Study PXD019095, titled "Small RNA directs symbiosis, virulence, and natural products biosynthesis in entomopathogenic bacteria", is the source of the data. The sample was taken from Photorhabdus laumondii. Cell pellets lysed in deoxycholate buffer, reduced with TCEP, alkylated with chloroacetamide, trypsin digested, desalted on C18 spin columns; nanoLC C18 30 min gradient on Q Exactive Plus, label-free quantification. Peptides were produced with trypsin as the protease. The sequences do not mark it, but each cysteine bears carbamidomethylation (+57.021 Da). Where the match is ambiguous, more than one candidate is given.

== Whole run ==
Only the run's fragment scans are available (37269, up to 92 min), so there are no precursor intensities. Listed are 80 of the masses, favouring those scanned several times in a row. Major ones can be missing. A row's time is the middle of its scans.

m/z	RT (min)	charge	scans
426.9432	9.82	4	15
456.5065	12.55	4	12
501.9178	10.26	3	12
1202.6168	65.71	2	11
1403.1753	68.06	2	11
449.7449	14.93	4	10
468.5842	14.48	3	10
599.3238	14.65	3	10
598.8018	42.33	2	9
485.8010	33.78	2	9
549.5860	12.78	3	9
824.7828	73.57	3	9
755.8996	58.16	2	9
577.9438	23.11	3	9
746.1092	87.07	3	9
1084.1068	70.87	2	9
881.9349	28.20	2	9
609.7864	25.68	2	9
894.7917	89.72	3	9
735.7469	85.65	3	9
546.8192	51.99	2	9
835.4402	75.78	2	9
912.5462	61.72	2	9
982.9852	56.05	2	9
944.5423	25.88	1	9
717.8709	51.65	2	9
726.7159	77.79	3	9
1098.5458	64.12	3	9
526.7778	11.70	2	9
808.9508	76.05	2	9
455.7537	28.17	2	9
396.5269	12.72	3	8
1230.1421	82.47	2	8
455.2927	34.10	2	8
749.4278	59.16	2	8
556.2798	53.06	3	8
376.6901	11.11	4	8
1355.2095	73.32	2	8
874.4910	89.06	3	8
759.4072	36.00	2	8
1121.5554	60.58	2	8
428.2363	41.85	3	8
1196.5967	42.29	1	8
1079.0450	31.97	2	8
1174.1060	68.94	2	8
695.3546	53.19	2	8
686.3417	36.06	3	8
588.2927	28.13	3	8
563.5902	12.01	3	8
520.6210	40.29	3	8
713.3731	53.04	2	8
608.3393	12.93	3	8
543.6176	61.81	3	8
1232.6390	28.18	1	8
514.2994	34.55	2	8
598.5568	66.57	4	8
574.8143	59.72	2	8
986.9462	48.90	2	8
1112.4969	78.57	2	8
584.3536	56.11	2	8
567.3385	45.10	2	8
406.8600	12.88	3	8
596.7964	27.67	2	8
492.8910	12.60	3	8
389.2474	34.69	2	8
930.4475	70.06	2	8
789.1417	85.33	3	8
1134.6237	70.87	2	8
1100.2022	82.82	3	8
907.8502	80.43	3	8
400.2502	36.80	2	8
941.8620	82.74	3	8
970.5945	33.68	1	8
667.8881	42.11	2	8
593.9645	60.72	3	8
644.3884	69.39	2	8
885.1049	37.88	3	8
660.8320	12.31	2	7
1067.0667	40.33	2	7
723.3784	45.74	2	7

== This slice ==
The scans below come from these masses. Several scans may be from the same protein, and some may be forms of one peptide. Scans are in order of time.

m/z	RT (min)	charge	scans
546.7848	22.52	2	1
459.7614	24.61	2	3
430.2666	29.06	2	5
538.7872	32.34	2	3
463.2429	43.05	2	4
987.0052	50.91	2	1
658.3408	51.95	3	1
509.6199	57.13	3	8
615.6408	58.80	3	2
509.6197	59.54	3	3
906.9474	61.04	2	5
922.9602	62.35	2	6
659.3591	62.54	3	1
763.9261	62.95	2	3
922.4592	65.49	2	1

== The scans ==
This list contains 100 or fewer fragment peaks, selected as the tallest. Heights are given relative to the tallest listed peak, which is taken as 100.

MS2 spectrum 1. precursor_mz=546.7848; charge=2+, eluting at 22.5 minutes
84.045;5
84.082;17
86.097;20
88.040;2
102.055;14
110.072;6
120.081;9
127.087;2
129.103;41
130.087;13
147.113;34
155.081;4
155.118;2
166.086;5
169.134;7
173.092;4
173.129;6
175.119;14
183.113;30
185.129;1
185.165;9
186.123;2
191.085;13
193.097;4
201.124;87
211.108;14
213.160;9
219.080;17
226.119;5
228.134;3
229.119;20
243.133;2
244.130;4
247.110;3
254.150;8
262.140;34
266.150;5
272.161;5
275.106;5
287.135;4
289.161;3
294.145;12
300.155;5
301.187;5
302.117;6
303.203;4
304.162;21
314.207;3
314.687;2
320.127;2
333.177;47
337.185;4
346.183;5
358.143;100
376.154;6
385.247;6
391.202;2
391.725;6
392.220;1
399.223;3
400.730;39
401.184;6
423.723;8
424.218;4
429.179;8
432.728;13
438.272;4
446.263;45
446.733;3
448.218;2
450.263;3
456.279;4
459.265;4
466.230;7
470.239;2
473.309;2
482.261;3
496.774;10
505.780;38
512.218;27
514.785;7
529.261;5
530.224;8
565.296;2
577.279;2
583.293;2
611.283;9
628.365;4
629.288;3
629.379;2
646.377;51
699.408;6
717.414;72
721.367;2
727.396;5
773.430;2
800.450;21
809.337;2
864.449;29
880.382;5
Candidate peptides:
#1 EVM[Oxidation]ATVLADK | 99%
Interpreted peaks: 84.05 is E-H2O immonium, 84.08 is K-NH3 immonium, 86.10 is L/I immonium, 88.04 is D immonium, 102.06 is a1+, 129.10 is y1-H2O+, 130.09 is y1-NH3+, 147.11 is y1+, 155.08 is internal AT-H2O, 173.09 is internal AT, 185.13 is internal LA, 185.17 is internal VL-CO, 191.09 is internal M[Oxidation]A-CO, 201.12 is a2+, 211.11 is b2-H2O+, 213.16 is internal VL, 219.08 is internal M[Oxidation]A, 229.12 is b2+, 244.13 is y2-H2O+, 247.11 is internal VM[Oxidation], 254.15 is internal ATV-H2O, 262.14 is y2+, 272.16 is internal ATV, 300.16 is internal LAD, 302.12 is internal M[Oxidation]AT-H2O, 314.21 is internal TVL, 314.69 is y6-H2O++, 320.13 is internal M[Oxidation]AT, 333.18 is y3+, 358.14 is b3-H2O+, 376.15 is b3+, 385.25 is internal ATVL, 399.22 is internal VLAD, 400.73 is y8-CH4SO++, 423.72 is y8-H2O++, 424.22 is y8-NH3++, 429.18 is b4-H2O+, 432.73 is y8++, 446.26 is y4+, 450.26 is y9-CH4SO++, 482.26 is y9++, 514.79 is precursor-CH4SO++, 530.22 is b5-H2O+, 628.37 is y6-H2O+, 629.38 is y6-H2O+ iso1, 646.38 is y6+, 699.41 is y7-H2O+, 717.41 is y7+, 800.45 is y8-CH4SO+, 864.45 is y8+

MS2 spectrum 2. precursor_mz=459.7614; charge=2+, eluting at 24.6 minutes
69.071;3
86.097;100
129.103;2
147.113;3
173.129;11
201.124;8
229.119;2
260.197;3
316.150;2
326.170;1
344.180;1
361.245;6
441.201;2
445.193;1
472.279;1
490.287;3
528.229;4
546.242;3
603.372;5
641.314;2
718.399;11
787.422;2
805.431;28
Candidate peptides:
#1 ISDIETLK | 99%
Interpreted peaks: 86.10 is L/I immonium, 129.10 is y1-H2O+, 147.11 is y1+, 173.13 is a2+, 201.12 is b2+, 229.12 is internal DI, 260.20 is y2+, 316.15 is b3+, 326.17 is internal IET-H2O, 344.18 is internal IET, 361.25 is y3+, 445.19 is internal SDIE, 472.28 is y4-H2O+, 490.29 is y4+, 603.37 is y5+, 641.31 is b6-H2O+, 718.40 is y6+, 787.42 is y7-H2O+, 805.43 is y7+

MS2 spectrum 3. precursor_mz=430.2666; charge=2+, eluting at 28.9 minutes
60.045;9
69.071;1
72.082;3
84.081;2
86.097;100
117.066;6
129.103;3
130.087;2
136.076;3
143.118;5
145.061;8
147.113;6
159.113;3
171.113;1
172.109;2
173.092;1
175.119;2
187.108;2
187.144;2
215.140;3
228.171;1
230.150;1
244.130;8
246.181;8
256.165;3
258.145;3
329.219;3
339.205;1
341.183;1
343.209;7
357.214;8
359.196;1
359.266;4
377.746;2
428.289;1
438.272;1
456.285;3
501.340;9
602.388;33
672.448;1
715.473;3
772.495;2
Candidate peptides:
#1 SGITAALVK | 99%
Interpreted peaks: 60.05 is a1+, 72.08 is V immonium, 84.08 is K-NH3 immonium, 86.10 is L/I immonium, 117.07 is a2+, 129.10 is y1-H2O+, 130.09 is y1-NH3+, 143.12 is internal GI-CO, 145.06 is b2+, 147.11 is y1+, 171.11 is internal GI, 173.09 is internal TA, 187.14 is internal IT-CO, 215.14 is internal IT, 228.17 is y2-H2O+, 230.15 is a3+, 244.13 is internal TAA, 246.18 is y2+, 256.17 is internal AAL, 258.15 is b3+, 341.18 is b4-H2O+, 357.21 is internal ITAA, 359.20 is b4+, 359.27 is y3+, 377.75 is y8-H2O++, 501.34 is y5+, 602.39 is y6+, 715.47 is y7+, 772.50 is y8+

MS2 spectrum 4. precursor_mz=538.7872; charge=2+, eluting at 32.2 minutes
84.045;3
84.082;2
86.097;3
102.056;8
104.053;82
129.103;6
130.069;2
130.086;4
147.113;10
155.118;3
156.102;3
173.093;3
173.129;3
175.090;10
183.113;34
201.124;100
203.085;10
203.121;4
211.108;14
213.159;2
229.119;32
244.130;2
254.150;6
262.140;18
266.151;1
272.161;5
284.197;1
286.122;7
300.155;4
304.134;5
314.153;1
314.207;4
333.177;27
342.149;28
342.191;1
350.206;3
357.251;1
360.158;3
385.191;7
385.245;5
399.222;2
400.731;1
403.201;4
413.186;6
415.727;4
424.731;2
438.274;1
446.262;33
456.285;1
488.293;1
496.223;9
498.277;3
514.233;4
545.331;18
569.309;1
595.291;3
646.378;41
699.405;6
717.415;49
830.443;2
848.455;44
Compared with scan 1, the neutral mass is about 16.00 Da lighter. Recurring here: scan 1's b2+, y1+, y2+, y3+, y4+, y6+ and y7+. Moved by the same mass, divided by the ion's charge: that scan's b3+ to 360.16, y8+ to 848.46, y8++ to 424.73.
Candidate peptides:
#1 EVMATVLADK | 99%
Interpreted peaks: 84.05 is E-H2O immonium, 84.08 is K-NH3 immonium, 86.10 is L/I immonium, 102.06 is a1+, 104.05 is M immonium, 129.10 is y1-H2O+, 130.09 is y1-NH3+, 147.11 is y1+, 173.09 is internal AT, 175.09 is internal MA-CO, 201.12 is a2+, 203.09 is internal MA, 211.11 is b2-H2O+, 213.16 is internal VL, 229.12 is b2+, 244.13 is y2-H2O+, 254.15 is internal ATV-H2O, 262.14 is y2+, 272.16 is internal ATV, 284.20 is internal VLA, 286.12 is internal MAT-H2O, 300.16 is internal LAD, 304.13 is internal MAT, 314.21 is internal TVL, 333.18 is y3+, 342.15 is b3-H2O+, 350.21 is y7-H2O++, 360.16 is b3+, 385.25 is internal ATVL, 399.22 is internal VLAD, 403.20 is internal VMAT, 413.19 is b4-H2O+, 415.73 is y8-H2O++, 424.73 is y8++, 446.26 is y4+, 514.23 is b5-H2O+, 545.33 is y5+, 646.38 is y6+, 699.41 is y7-H2O+, 717.42 is y7+, 830.44 is y8-H2O+, 848.46 is y8+

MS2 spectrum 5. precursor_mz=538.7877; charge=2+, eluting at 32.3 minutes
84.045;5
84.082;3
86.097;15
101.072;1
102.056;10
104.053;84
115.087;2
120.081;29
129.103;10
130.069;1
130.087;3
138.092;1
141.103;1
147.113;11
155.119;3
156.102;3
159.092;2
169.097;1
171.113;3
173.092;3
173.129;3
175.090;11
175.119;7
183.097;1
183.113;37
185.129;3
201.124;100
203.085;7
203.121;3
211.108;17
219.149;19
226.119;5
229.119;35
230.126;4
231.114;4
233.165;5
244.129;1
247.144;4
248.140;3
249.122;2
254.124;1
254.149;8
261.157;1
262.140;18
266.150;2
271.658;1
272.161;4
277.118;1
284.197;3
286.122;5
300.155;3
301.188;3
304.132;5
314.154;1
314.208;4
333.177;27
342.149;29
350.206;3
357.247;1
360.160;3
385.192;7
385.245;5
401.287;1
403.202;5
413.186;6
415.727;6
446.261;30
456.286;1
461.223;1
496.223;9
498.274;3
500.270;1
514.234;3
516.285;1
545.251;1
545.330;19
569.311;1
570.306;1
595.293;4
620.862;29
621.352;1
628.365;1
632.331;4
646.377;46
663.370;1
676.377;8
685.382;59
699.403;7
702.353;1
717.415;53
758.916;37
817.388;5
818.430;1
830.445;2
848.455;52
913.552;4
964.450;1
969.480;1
Same precursor as scan 4 and at about the same time. The peaks in common include scan 4's y1+, y2+, y3+, y4+, y5+, y6+, y7+ and y8+.
Candidate peptides:
#1 EVMATVLADK | 99%
Interpreted peaks: 84.05 is E-H2O immonium, 84.08 is K-NH3 immonium, 86.10 is L/I immonium, 102.06 is a1+, 104.05 is M immonium, 129.10 is y1-H2O+, 130.09 is y1-NH3+, 147.11 is y1+, 173.09 is internal AT, 175.09 is internal MA-CO, 185.13 is internal LA, 201.12 is a2+, 203.09 is internal MA, 203.12 is internal VM-CO, 211.11 is b2-H2O+, 229.12 is b2+, 230.13 is b2+ iso1, 231.11 is internal VM, 244.13 is y2-H2O+, 254.15 is internal ATV-H2O, 262.14 is y2+, 272.16 is internal ATV, 284.20 is internal VLA, 286.12 is internal MAT-H2O, 300.16 is internal LAD, 304.13 is internal MAT, 314.21 is internal TVL, 333.18 is y3+, 342.15 is b3-H2O+, 350.21 is y7-H2O++, 360.16 is b3+, 385.25 is internal ATVL, 403.20 is internal VMAT, 413.19 is b4-H2O+, 415.73 is y8-H2O++, 446.26 is y4+, 514.23 is b5-H2O+, 545.33 is y5+, 628.37 is y6-H2O+, 646.38 is y6+, 699.40 is y7-H2O+, 717.42 is y7+, 830.45 is y8-H2O+, 848.46 is y8+

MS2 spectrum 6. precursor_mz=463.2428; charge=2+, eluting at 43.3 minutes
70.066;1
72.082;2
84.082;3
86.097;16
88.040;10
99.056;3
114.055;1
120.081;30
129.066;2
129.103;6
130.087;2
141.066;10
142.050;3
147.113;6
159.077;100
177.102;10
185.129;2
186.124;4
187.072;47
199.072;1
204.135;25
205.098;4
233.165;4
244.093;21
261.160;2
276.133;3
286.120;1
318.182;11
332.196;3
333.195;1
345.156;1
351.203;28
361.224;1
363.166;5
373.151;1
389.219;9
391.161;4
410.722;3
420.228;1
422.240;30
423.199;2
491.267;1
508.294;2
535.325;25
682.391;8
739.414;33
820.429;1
Candidate peptides:
#1 DAGFIAFGK | 99%
Interpreted peaks: 84.08 is K-NH3 immonium, 86.10 is L/I immonium, 88.04 is a1+, 120.08 is F immonium, 129.07 is internal AG, 129.10 is y1-H2O+, 130.09 is y1-NH3+, 147.11 is y1+, 159.08 is a2+, 177.10 is internal GF-CO, 185.13 is internal IA, 186.12 is y2-H2O+, 187.07 is b2+, 204.14 is y2+, 205.10 is internal GF, 233.17 is internal FI-CO, 244.09 is b3+, 261.16 is internal FI, 276.13 is internal AGF, 318.18 is internal GFI, 332.20 is internal FIA, 333.20 is y3-H2O+, 351.20 is y3+, 363.17 is a4+, 373.15 is b4-H2O+, 389.22 is internal AGFI, 391.16 is b4+, 422.24 is y4+, 535.33 is y5+, 682.39 is y6+, 739.41 is y7+

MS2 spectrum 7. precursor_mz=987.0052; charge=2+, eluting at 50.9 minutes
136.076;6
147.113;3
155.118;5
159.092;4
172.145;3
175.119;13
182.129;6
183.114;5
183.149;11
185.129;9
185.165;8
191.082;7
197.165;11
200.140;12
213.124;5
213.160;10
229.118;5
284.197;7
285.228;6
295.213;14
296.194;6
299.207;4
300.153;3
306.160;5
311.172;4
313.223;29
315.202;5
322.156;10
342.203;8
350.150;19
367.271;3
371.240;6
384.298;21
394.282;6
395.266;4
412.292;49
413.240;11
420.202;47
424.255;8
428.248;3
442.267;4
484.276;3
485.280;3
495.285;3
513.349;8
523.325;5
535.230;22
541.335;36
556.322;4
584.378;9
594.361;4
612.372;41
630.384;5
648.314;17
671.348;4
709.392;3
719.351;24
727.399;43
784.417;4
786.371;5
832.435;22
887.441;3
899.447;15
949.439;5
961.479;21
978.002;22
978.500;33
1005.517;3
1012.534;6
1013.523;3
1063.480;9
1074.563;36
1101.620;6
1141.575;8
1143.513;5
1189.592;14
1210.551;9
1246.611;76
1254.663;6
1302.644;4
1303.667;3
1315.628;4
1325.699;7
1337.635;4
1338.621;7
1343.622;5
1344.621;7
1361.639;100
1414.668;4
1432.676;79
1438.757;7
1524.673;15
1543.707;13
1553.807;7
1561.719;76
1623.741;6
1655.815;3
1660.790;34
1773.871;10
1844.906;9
Candidate peptides:
#1 KALVEAN[Deamidated]GDIELAIDNMR | 99%
Interpreted peaks: 172.15 is a2+, 175.12 is y1+, 182.13 is b2-H2O+, 183.11 is b2-NH3+, 185.13 is internal AL, 185.17 is internal LV-CO, 200.14 is b2+, 213.16 is internal LV, 229.12 is internal VE, 284.20 is internal ALV, 285.23 is a3+, 295.21 is b3-H2O+, 296.19 is b3-NH3+, 300.15 is internal VEA, 306.16 is y2+, 313.22 is b3+, 342.20 is internal LVE, 384.30 is a4+, 394.28 is b4-H2O+, 395.27 is b4-NH3+, 412.29 is b4+, 413.24 is internal ALVE, 420.20 is y3+, 523.33 is b5-H2O+, 535.23 is y4+, 541.34 is b5+, 584.38 is a6+, 594.36 is b6-H2O+, 612.37 is b6+, 648.31 is y5+, 709.39 is b7-H2O+, 719.35 is y6+, 727.40 is b7+, 784.42 is b8+, 832.44 is y7+, 887.44 is y16++, 899.45 is b9+, 961.48 is y8+, 978.00 is precursor-H2O++, 978.50 is precursor-NH3++, 1012.53 is b10+, 1013.52 is b10+ iso1, 1074.56 is y9+, 1141.58 is b11+, 1189.59 is y10+, 1246.61 is y11+, 1254.66 is b12+, 1325.70 is b13+, 1343.62 is y12-H2O+, 1344.62 is y12-NH3+, 1361.64 is y12+, 1414.67 is y13-H2O+, 1432.68 is y13+, 1543.71 is y14-H2O+, 1553.81 is b15+, 1561.72 is y14+, 1660.79 is y15+, 1773.87 is y16+, 1844.91 is y17+

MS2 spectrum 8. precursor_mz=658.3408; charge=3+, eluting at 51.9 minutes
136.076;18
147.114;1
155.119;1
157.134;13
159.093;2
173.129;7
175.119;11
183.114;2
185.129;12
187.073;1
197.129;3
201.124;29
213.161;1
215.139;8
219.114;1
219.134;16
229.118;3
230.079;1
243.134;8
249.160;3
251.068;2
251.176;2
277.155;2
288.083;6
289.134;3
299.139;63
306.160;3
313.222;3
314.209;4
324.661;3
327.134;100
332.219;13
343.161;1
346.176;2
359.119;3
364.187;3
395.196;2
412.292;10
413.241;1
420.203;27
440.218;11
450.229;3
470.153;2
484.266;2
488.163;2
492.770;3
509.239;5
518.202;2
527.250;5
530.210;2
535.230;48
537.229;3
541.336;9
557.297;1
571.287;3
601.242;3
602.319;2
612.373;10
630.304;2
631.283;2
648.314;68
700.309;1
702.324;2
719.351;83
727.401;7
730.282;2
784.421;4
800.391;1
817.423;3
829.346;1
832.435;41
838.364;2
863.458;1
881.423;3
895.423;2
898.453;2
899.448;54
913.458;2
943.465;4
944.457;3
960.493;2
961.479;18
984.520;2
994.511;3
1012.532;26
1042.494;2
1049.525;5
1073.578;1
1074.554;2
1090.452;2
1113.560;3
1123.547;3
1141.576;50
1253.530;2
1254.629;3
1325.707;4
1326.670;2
The same neutral mass as scan 7, in a different charge state. Recurring here: scan 7's y2+, y3+, y4+, y5+, y6+, y7+, y8+ and y9+.
Candidate peptides:
#1 KALVEAN[Deamidated]GDIELAIDNMR | 99%
Interpreted peaks: 157.13 is internal AL-CO, 175.12 is y1+, 183.11 is b2-NH3+, 185.13 is internal AL, 187.07 is internal AN[Deamidated], 201.12 is internal VE-CO, 213.16 is internal LV, 215.14 is internal IE-CO, 229.12 is internal VE, 230.08 is internal DN, 243.13 is internal IE, 288.08 is internal N[Deamidated]GD, 289.13 is y2-NH3+, 306.16 is y2+, 313.22 is b3+, 324.66 is y5++, 343.16 is internal IDN, 359.12 is internal AN[Deamidated]GD, 412.29 is b4+, 413.24 is internal ALVE, 420.20 is y3+, 450.23 is b9++, 518.20 is y4-NH3+, 535.23 is y4+, 541.34 is b5+, 571.29 is b11++, 612.37 is b6+, 630.30 is y5-H2O+, 631.28 is y5-NH3+, 648.31 is y5+, 702.32 is y6-NH3+, 719.35 is y6+, 727.40 is b7+, 784.42 is b8+, 832.44 is y7+, 899.45 is b9+, 943.47 is y8-H2O+, 944.46 is y8-NH3+, 961.48 is y8+, 1012.53 is b10+, 1074.55 is y9+, 1141.58 is b11+, 1325.71 is b13+

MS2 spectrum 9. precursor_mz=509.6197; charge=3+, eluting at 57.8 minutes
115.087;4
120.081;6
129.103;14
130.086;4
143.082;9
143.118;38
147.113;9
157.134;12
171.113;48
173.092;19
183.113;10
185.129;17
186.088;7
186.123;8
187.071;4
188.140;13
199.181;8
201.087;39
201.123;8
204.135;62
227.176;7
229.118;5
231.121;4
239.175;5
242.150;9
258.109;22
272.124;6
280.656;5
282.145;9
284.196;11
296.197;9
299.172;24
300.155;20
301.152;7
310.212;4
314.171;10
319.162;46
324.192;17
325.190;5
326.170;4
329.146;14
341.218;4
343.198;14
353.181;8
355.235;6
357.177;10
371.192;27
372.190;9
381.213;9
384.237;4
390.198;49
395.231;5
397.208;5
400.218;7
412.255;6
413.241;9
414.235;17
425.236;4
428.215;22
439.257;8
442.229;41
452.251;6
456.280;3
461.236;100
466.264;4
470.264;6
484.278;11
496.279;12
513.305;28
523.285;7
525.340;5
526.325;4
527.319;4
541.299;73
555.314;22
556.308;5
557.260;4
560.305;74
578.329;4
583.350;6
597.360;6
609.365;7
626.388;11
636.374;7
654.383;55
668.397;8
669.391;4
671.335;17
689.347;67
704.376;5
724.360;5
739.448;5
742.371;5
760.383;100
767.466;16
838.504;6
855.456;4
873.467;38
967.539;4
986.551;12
Candidate peptides:
#1 VAAEGIILAEVAADGK | 99%
Interpreted peaks: 115.09 is internal AA-CO, 129.10 is y1-H2O+, 130.09 is y1-NH3+, 143.08 is internal AA, 143.12 is a2+, 147.11 is y1+, 157.13 is internal LA-CO, 171.11 is b2+, 173.09 is internal AE-CO, 185.13 is internal LA, 186.12 is y2-H2O+, 187.07 is internal EG, 199.18 is internal II-CO, 201.09 is internal AE, 201.12 is internal EV-CO, 204.14 is y2+, 227.18 is internal II, 229.12 is internal EV, 231.12 is y5++, 242.15 is b3+, 258.11 is internal AEG, 272.12 is internal AAE, 280.66 is y6++, 282.15 is internal EGI-H2O, 284.20 is internal GII, 300.16 is internal EGI, 301.15 is y3-H2O+, 314.17 is internal LAE, 319.16 is y3+, 329.15 is internal AAEG, 343.20 is a4+, 353.18 is b4-H2O+, 357.18 is internal VAAD, 371.19 is b4+, 372.19 is y4-H2O+, 390.20 is y4+, 400.22 is a5+, 413.24 is internal EGII, 428.22 is b5+, 461.24 is y5+, 513.31 is a6+, 523.29 is b6-H2O+, 541.30 is b6+, 560.31 is y6+, 626.39 is a7+, 636.37 is b7-H2O+, 654.38 is b7+, 671.34 is y7-H2O+, 689.35 is y7+, 742.37 is y8-H2O+, 760.38 is y8+, 767.47 is b8+, 838.50 is b9+, 855.46 is y9-H2O+, 873.47 is y9+, 967.54 is b10+, 986.55 is y10+

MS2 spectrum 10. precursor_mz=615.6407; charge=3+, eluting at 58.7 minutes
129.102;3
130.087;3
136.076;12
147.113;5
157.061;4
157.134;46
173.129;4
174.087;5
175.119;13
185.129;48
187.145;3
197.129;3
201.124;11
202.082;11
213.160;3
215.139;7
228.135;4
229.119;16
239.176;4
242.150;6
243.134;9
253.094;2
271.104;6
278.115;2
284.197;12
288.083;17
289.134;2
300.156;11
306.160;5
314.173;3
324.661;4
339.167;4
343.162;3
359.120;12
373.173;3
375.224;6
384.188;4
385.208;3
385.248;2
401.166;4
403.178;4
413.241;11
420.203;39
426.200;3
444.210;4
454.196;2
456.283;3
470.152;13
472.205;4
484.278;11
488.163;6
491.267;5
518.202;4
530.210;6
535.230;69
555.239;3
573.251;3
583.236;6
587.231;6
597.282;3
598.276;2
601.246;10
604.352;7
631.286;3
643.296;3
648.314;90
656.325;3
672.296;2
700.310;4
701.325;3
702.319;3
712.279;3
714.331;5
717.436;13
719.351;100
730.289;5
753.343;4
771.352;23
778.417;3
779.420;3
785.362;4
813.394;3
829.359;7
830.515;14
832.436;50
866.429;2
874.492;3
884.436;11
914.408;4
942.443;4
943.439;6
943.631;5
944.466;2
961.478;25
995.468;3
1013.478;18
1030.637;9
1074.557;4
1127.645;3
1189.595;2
Compared with scan 7, the neutral mass is about 128.10 Da lighter. Shared peaks include that scan's y3+, y4+, y5+, y6+, y7+, y8+, y9+ and y10+. Shifted by that mass: that scan's b3+ to 185.13 (b2+ here), b4+ to 284.20 (b3+ here), b5+ to 413.24 (b4+ here), b6+ to 484.28 (b5+ here), b8+ to 656.33 (b7+ here).
Candidate peptides:
#1 ALVEAN[Deamidated]GDIELAIDNMR | 98%
Interpreted peaks: 157.13 is a2+, 175.12 is y1+, 185.13 is b2+, 201.12 is internal VE-CO, 213.16 is internal LV, 215.14 is internal IE-CO, 229.12 is internal VE, 243.13 is internal IE, 284.20 is b3+, 288.08 is internal N[Deamidated]GD, 289.13 is y2-NH3+, 300.16 is internal VEA, 306.16 is y2+, 314.17 is internal ELA, 324.66 is y5++, 343.16 is internal IDN, 359.12 is internal AN[Deamidated]GD, 385.25 is a4+, 401.17 is internal N[Deamidated]GDI, 403.18 is y3-NH3+, 413.24 is b4+, 420.20 is y3+, 456.28 is a5+, 484.28 is b5+, 518.20 is y4-NH3+, 535.23 is y4+, 631.29 is y5-NH3+, 648.31 is y5+, 656.33 is b7+, 702.32 is y6-NH3+, 719.35 is y6+, 753.34 is b8-H2O+, 771.35 is b8+, 832.44 is y7+, 866.43 is b9-H2O+, 884.44 is b9+, 961.48 is y8+, 995.47 is b10-H2O+, 1013.48 is b10+, 1074.56 is y9+, 1189.60 is y10+

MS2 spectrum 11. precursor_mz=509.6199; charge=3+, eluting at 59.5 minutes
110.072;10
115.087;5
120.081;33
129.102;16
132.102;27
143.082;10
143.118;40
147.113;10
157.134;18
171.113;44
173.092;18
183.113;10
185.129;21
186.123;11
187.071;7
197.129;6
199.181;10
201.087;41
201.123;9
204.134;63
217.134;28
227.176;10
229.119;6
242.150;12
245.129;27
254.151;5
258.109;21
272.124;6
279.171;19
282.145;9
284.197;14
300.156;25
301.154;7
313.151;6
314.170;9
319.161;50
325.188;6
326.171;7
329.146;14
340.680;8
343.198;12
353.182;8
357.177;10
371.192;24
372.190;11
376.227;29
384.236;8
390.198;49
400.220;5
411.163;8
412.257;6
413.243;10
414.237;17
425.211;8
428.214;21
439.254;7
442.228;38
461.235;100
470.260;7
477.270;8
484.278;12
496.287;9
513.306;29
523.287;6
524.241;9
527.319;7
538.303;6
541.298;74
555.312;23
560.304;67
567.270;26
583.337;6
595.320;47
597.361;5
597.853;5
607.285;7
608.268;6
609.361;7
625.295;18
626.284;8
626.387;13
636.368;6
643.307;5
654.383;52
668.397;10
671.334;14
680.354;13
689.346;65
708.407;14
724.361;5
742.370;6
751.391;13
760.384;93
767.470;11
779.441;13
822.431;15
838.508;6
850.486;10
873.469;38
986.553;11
Same precursor as scan 9, but 2 min later. The peaks in common include that scan's y3+, y4+, y5+, y6+, y7+, y8+, y9+ and y10+.
Candidate peptides:
#1 VAAEGIILAEVAADGK | 99%
Interpreted peaks: 115.09 is internal AA-CO, 129.10 is y1-H2O+, 143.08 is internal AA, 143.12 is a2+, 147.11 is y1+, 157.13 is internal LA-CO, 171.11 is b2+, 173.09 is internal AE-CO, 185.13 is internal LA, 186.12 is y2-H2O+, 187.07 is internal EG, 199.18 is internal II-CO, 201.09 is internal AE, 201.12 is internal EV-CO, 204.13 is y2+, 227.18 is internal II, 229.12 is internal EV, 242.15 is b3+, 258.11 is internal AEG, 272.12 is internal AAE, 282.15 is internal EGI-H2O, 284.20 is internal GII, 300.16 is internal EGI, 301.15 is y3-H2O+, 314.17 is internal LAE, 319.16 is y3+, 329.15 is internal AAEG, 343.20 is a4+, 353.18 is b4-H2O+, 357.18 is internal VAAD, 371.19 is b4+, 372.19 is y4-H2O+, 390.20 is y4+, 400.22 is a5+, 413.24 is internal EGII, 428.21 is b5+, 461.24 is y5+, 513.31 is a6+, 523.29 is b6-H2O+, 541.30 is b6+, 560.30 is y6+, 626.39 is a7+, 636.37 is b7-H2O+, 654.38 is b7+, 671.33 is y7-H2O+, 689.35 is y7+, 742.37 is y8-H2O+, 760.38 is y8+, 767.47 is b8+, 838.51 is b9+, 873.47 is y9+, 986.55 is y10+
Apparently also in the isolation window: HMLNALAALGISYR, charge 3, m/z 510.61; its peaks: 425.21 is y3+, 538.30 is y4+, 567.27 is b5+, 595.32 is y5+, 680.35 is b6+, 708.41 is y6+, 751.39 is b7+, 779.44 is y7+, 822.43 is b8+, 850.49 is y8+

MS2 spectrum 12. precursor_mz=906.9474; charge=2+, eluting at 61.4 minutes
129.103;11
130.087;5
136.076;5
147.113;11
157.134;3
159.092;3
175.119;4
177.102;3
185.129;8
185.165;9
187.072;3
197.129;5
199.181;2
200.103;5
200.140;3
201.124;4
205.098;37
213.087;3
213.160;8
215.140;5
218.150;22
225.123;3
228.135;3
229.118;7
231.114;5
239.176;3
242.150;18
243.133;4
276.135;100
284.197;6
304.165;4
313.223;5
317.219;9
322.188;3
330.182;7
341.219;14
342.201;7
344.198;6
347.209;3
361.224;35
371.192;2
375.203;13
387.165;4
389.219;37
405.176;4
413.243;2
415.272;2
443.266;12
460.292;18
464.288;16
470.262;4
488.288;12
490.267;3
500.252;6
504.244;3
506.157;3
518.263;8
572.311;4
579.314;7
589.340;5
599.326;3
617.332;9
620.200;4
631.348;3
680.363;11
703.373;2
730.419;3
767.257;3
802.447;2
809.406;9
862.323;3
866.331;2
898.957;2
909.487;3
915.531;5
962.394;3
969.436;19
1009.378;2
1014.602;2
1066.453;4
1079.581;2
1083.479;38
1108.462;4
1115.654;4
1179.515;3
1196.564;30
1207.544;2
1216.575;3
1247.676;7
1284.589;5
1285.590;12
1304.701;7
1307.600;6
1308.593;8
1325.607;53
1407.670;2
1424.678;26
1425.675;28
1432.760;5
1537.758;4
Candidate peptides:
#1 FGALVELNCETDFVAK | 99%
Interpreted peaks: 129.10 is y1-H2O+, 130.09 is y1-NH3+, 147.11 is y1+, 157.13 is internal AL-CO, 177.10 is a2+, 185.13 is internal AL, 185.17 is internal LV-CO, 200.14 is y2-H2O+, 201.12 is y2-NH3+, 205.10 is b2+, 213.16 is internal LV, 215.14 is internal EL-CO, 218.15 is y2+, 225.12 is internal EL-H2O, 228.14 is internal LN, 229.12 is internal VE, 242.15 is internal GAL, 243.13 is internal EL, 276.14 is b3+, 284.20 is internal ALV, 317.22 is y3+, 341.22 is internal GALV, 342.20 is internal LVE, 361.22 is a4+, 389.22 is b4+, 413.24 is internal ALVE, 460.29 is a5+, 464.29 is y4+, 488.29 is b5+, 506.16 is internal CETD, 579.31 is y5+, 589.34 is a6+, 599.33 is b6-H2O+, 617.33 is b6+, 680.36 is y6+, 730.42 is b7+, 809.41 is y7+, 969.44 is y8+, 1066.45 is y9-NH3+, 1083.48 is y9+, 1196.56 is y10+, 1216.58 is b11-H2O+, 1307.60 is y11-H2O+, 1308.59 is y11-H2O+ iso1, 1325.61 is y11+, 1424.68 is y12+, 1425.68 is y12+ iso1, 1537.76 is y13+

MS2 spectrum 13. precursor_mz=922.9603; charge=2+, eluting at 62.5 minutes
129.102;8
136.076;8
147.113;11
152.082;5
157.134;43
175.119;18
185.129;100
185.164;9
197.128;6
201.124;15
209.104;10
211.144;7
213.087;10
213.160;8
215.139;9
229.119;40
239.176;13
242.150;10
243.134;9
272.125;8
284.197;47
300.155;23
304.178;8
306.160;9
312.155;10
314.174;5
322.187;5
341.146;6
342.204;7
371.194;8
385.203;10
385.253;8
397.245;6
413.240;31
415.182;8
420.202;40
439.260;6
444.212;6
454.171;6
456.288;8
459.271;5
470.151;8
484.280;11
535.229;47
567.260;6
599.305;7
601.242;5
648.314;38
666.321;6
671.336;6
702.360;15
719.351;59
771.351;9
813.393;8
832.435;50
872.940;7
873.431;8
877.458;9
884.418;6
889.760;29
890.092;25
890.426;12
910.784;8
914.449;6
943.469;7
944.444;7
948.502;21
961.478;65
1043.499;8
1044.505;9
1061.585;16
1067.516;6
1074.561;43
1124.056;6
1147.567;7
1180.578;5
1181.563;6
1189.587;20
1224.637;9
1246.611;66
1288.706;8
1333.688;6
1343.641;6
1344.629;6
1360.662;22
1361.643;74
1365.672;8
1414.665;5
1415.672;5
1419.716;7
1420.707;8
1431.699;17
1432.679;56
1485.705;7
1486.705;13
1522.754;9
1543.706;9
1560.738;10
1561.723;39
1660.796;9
The same neutral mass as scan 10, at another charge, but 4 min later. The peaks in common include scan 10's y3+, y4+, y5+, y6+, y7+, y8+, y9+ and y10+.
Candidate peptides:
#1 ALVEAN[Deamidated]GDIELAIDNMR | 99%
Interpreted peaks: 157.13 is a2+, 175.12 is y1+, 185.13 is b2+, 185.16 is internal LV-CO, 201.12 is internal VE-CO, 213.16 is internal LV, 215.14 is internal IE-CO, 229.12 is internal VE, 243.13 is internal IE, 284.20 is b3+, 300.16 is internal VEA, 306.16 is y2+, 314.17 is internal ELA, 342.20 is internal LVE, 413.24 is b4+, 415.18 is internal VEAN[Deamidated], 420.20 is y3+, 456.29 is a5+, 484.28 is b5+, 535.23 is y4+, 599.31 is b6+, 648.31 is y5+, 719.35 is y6+, 771.35 is b8+, 832.44 is y7+, 914.45 is precursor-NH3++, 943.47 is y8-H2O+, 944.44 is y8-NH3+, 961.48 is y8+, 1074.56 is y9+, 1180.58 is b12-NH3+, 1181.56 is b12-NH3+ iso1, 1189.59 is y10+, 1246.61 is y11+, 1361.64 is y12+, 1414.67 is y13-H2O+, 1415.67 is y13-H2O+ iso1, 1432.68 is y13+, 1543.71 is y14-H2O+, 1561.72 is y14+, 1660.80 is y15+

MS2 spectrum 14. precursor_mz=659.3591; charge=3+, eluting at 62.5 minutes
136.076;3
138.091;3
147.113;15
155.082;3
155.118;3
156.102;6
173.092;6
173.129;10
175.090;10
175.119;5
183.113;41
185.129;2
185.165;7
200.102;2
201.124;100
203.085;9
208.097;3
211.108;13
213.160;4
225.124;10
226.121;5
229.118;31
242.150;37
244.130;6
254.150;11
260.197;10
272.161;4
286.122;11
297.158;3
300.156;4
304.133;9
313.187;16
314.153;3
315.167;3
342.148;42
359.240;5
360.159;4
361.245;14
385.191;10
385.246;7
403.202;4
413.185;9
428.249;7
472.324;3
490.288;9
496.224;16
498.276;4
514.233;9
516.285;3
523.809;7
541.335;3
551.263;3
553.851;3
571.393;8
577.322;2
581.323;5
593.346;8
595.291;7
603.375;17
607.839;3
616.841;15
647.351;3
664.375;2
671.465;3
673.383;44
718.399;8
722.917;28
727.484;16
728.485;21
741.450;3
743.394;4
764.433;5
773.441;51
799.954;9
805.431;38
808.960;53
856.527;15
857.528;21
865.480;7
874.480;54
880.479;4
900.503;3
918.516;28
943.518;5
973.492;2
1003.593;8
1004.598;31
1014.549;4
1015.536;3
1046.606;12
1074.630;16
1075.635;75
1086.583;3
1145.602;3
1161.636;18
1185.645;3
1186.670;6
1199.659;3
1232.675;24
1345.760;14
Relative to scan 5, this peptide measures about 899.49 Da heavier. Recurring here: that scan's b2+, b3+ and y1+. Shifted by that mass: that scan's y2+ to 1161.64 (y10+ here), y3+ to 1232.68 (y11+ here), y4+ to 1345.76 (y12+ here).
Candidate peptides:
#1 EVMATVLADKISDIETLK | 99%
Interpreted peaks: 147.11 is y1+, 155.08 is internal AT-H2O, 173.09 is internal AT, 175.09 is internal MA-CO, 185.13 is internal LA, 185.17 is internal VL-CO, 201.12 is a2+, 203.09 is internal MA, 211.11 is b2-H2O+, 213.16 is internal VL, 229.12 is b2+, 244.13 is internal DK, 254.15 is internal ATV-H2O, 260.20 is y2+, 272.16 is internal ATV, 286.12 is internal MAT-H2O, 300.16 is internal LAD, 304.13 is internal MAT, 315.17 is internal ADK, 342.15 is b3-H2O+, 360.16 is b3+, 361.25 is y3+, 385.25 is internal ATVL, 403.20 is internal VMAT, 413.19 is b4-H2O+, 428.25 is internal LADK, 490.29 is y4+, 514.23 is b5-H2O+, 523.81 is y9++, 577.32 is b11-H2O++, 581.32 is y10++, 603.38 is y5+, 607.84 is y11-H2O++, 616.84 is y11++, 664.38 is y12-H2O++, 673.38 is y12++, 718.40 is y6+, 722.92 is y13++, 764.43 is y14-H2O++, 773.44 is y14++, 799.95 is y15-H2O++, 805.43 is y7+, 808.96 is y15++, 865.48 is y16-H2O++, 874.48 is y16++, 900.50 is y8-H2O+, 918.52 is y8+, 1046.61 is y9+, 1161.64 is y10+, 1232.68 is y11+, 1345.76 is y12+
Apparently also in the isolation window: LQAFEGVVIAIR, charge 2, m/z 658.39; its peaks: 175.12 is y1+, 242.15 is b2+, 313.19 is b3+, 359.24 is y3+, 472.32 is y4+, 571.39 is y5+, 727.48 is y7+, 856.53 is y8+, 1003.59 is y9+, 1074.63 is y10+

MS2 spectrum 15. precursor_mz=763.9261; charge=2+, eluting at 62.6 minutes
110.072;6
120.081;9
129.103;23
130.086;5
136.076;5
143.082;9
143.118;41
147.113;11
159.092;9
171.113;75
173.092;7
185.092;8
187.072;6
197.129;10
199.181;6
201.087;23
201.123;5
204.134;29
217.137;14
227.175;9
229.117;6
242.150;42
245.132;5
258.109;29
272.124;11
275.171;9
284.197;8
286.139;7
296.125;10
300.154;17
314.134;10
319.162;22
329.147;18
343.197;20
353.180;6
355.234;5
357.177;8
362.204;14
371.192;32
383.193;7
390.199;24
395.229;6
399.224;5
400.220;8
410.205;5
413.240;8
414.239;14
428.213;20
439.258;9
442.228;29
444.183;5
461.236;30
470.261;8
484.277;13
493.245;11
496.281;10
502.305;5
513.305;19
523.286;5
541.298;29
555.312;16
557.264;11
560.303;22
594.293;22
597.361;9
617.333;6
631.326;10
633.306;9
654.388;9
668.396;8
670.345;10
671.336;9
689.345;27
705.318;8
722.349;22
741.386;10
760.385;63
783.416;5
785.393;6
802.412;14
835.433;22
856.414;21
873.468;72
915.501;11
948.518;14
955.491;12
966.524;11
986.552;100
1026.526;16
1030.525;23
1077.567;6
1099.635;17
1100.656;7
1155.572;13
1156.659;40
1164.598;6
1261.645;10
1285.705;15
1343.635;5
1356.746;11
Same neutral mass as scan 11, in a different charge state, but 3 min later. Shared peaks include scan 11's y3+, y4+, y5+, y6+, y7+, y8+, y9+ and y10+.
Candidate peptides:
#1 VAAEGIILAEVAADGK | 99%
Interpreted peaks: 129.10 is y1-H2O+, 130.09 is y1-NH3+, 143.08 is internal AA, 143.12 is a2+, 147.11 is y1+, 171.11 is b2+, 173.09 is internal AE-CO, 187.07 is internal EG, 199.18 is internal II-CO, 201.09 is internal AE, 201.12 is internal EV-CO, 204.13 is y2+, 227.18 is internal II, 229.12 is internal EV, 242.15 is b3+, 258.11 is internal AEG, 272.12 is internal AAE, 284.20 is internal GII, 300.15 is internal EGI, 319.16 is y3+, 329.15 is internal AAEG, 343.20 is a4+, 353.18 is b4-H2O+, 357.18 is internal VAAD, 371.19 is b4+, 390.20 is y4+, 400.22 is a5+, 410.21 is b5-H2O+, 413.24 is internal EGII, 428.21 is b5+, 461.24 is y5+, 513.31 is a6+, 523.29 is b6-H2O+, 541.30 is b6+, 560.30 is y6+, 654.39 is b7+, 671.34 is y7-H2O+, 689.35 is y7+, 760.39 is y8+, 873.47 is y9+, 986.55 is y10+, 1099.64 is y11+, 1100.66 is y11+ iso1, 1156.66 is y12+, 1285.71 is y13+, 1356.75 is y14+
Apparently also in the isolation window: KM[Oxidation]ILDQGIDPSELLQTMSAGK, charge 3, m/z 764.39; its peaks: 275.17 is y3+, 362.20 is y4+, 493.25 is y5+, 502.31 is b4+, 594.29 is y6+, 617.33 is b5+, 722.35 is y7+, 802.41 is b7+, 835.43 is y8+, 915.50 is b8+, 948.52 is y9+, 1030.53 is b9+, 1077.57 is y10+, 1164.60 is y11+, 1261.65 is y12+, 1343.64 is b12+

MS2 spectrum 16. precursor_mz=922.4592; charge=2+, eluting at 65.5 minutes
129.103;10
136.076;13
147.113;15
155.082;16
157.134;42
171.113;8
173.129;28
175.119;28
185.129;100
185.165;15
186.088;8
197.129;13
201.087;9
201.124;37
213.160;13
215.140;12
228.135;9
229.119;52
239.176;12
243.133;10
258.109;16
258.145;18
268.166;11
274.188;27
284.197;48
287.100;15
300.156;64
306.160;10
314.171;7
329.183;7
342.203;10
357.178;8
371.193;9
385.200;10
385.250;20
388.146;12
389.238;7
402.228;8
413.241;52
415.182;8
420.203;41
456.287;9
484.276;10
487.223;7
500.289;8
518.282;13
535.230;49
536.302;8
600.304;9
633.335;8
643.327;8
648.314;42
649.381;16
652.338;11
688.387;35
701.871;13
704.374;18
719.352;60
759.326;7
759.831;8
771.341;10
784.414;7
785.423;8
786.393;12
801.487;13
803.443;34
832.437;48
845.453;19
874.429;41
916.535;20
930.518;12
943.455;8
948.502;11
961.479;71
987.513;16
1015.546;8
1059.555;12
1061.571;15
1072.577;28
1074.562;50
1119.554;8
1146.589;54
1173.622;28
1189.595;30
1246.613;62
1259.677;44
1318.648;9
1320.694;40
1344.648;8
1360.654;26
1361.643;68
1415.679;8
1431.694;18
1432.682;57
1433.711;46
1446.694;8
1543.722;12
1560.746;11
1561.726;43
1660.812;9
Compared with scan 10, this peptide measures about 1.00 Da lighter. Recurring here: scan 10's y3+, y4+, y5+, y6+, y7+, y8+, y9+ and y10+.
Candidate peptides:
#1 ALVEANGDIELAIDNMR | 90%
Interpreted peaks: 157.13 is a2+, 175.12 is y1+, 185.13 is b2+, 284.20 is b3+, 287.10 is internal NGD, 300.16 is internal VEA, 306.16 is y2+, 314.17 is internal ELA, 342.20 is internal LVE, 385.25 is a4+, 413.24 is b4+, 415.18 is internal GDIE, 420.20 is y3+, 456.29 is a5+, 484.28 is b5+, 535.23 is y4+, 648.31 is y5+, 719.35 is y6+, 832.44 is y7+, 961.48 is y8+, 1074.56 is y9+, 1189.60 is y10+, 1246.61 is y11+, 1360.65 is y12+, 1431.69 is y13+, 1543.72 is y14-NH3+, 1560.75 is y14+

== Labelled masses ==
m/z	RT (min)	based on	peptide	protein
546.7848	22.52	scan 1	EVM[Oxidation]ATVLADK	tsf
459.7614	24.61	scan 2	ISDIETLK	tsf
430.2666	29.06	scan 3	SGITAALVK	tsf
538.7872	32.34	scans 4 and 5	EVMATVLADK	tsf
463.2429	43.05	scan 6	DAGFIAFGK	tsf
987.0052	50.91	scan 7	KALVEAN[Deamidated]GDIELAIDNMR	tsf
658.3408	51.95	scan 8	KALVEAN[Deamidated]GDIELAIDNMR	tsf
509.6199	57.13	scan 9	VAAEGIILAEVAADGK	tsf
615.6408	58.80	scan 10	ALVEAN[Deamidated]GDIELAIDNMR	tsf
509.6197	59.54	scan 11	VAAEGIILAEVAADGK	tsf
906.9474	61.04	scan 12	FGALVELNCETDFVAK	tsf
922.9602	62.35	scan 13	ALVEAN[Deamidated]GDIELAIDNMR	tsf
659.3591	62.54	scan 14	EVMATVLADKISDIETLK	tsf
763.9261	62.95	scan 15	VAAEGIILAEVAADGK	tsf
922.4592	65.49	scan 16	ALVEANGDIELAIDNMR	tsf

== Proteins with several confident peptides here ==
- Scans 1, 2, 3, 4, 5, 6, 7, 8, 9, 10, 11, 12, 13, 14, 15 and 16: 9 peptides of Elongation factor Ts (tsf, Q7N8P6). These scans cover residues 2-10, 25-42 and 56-114 of its 283 residues.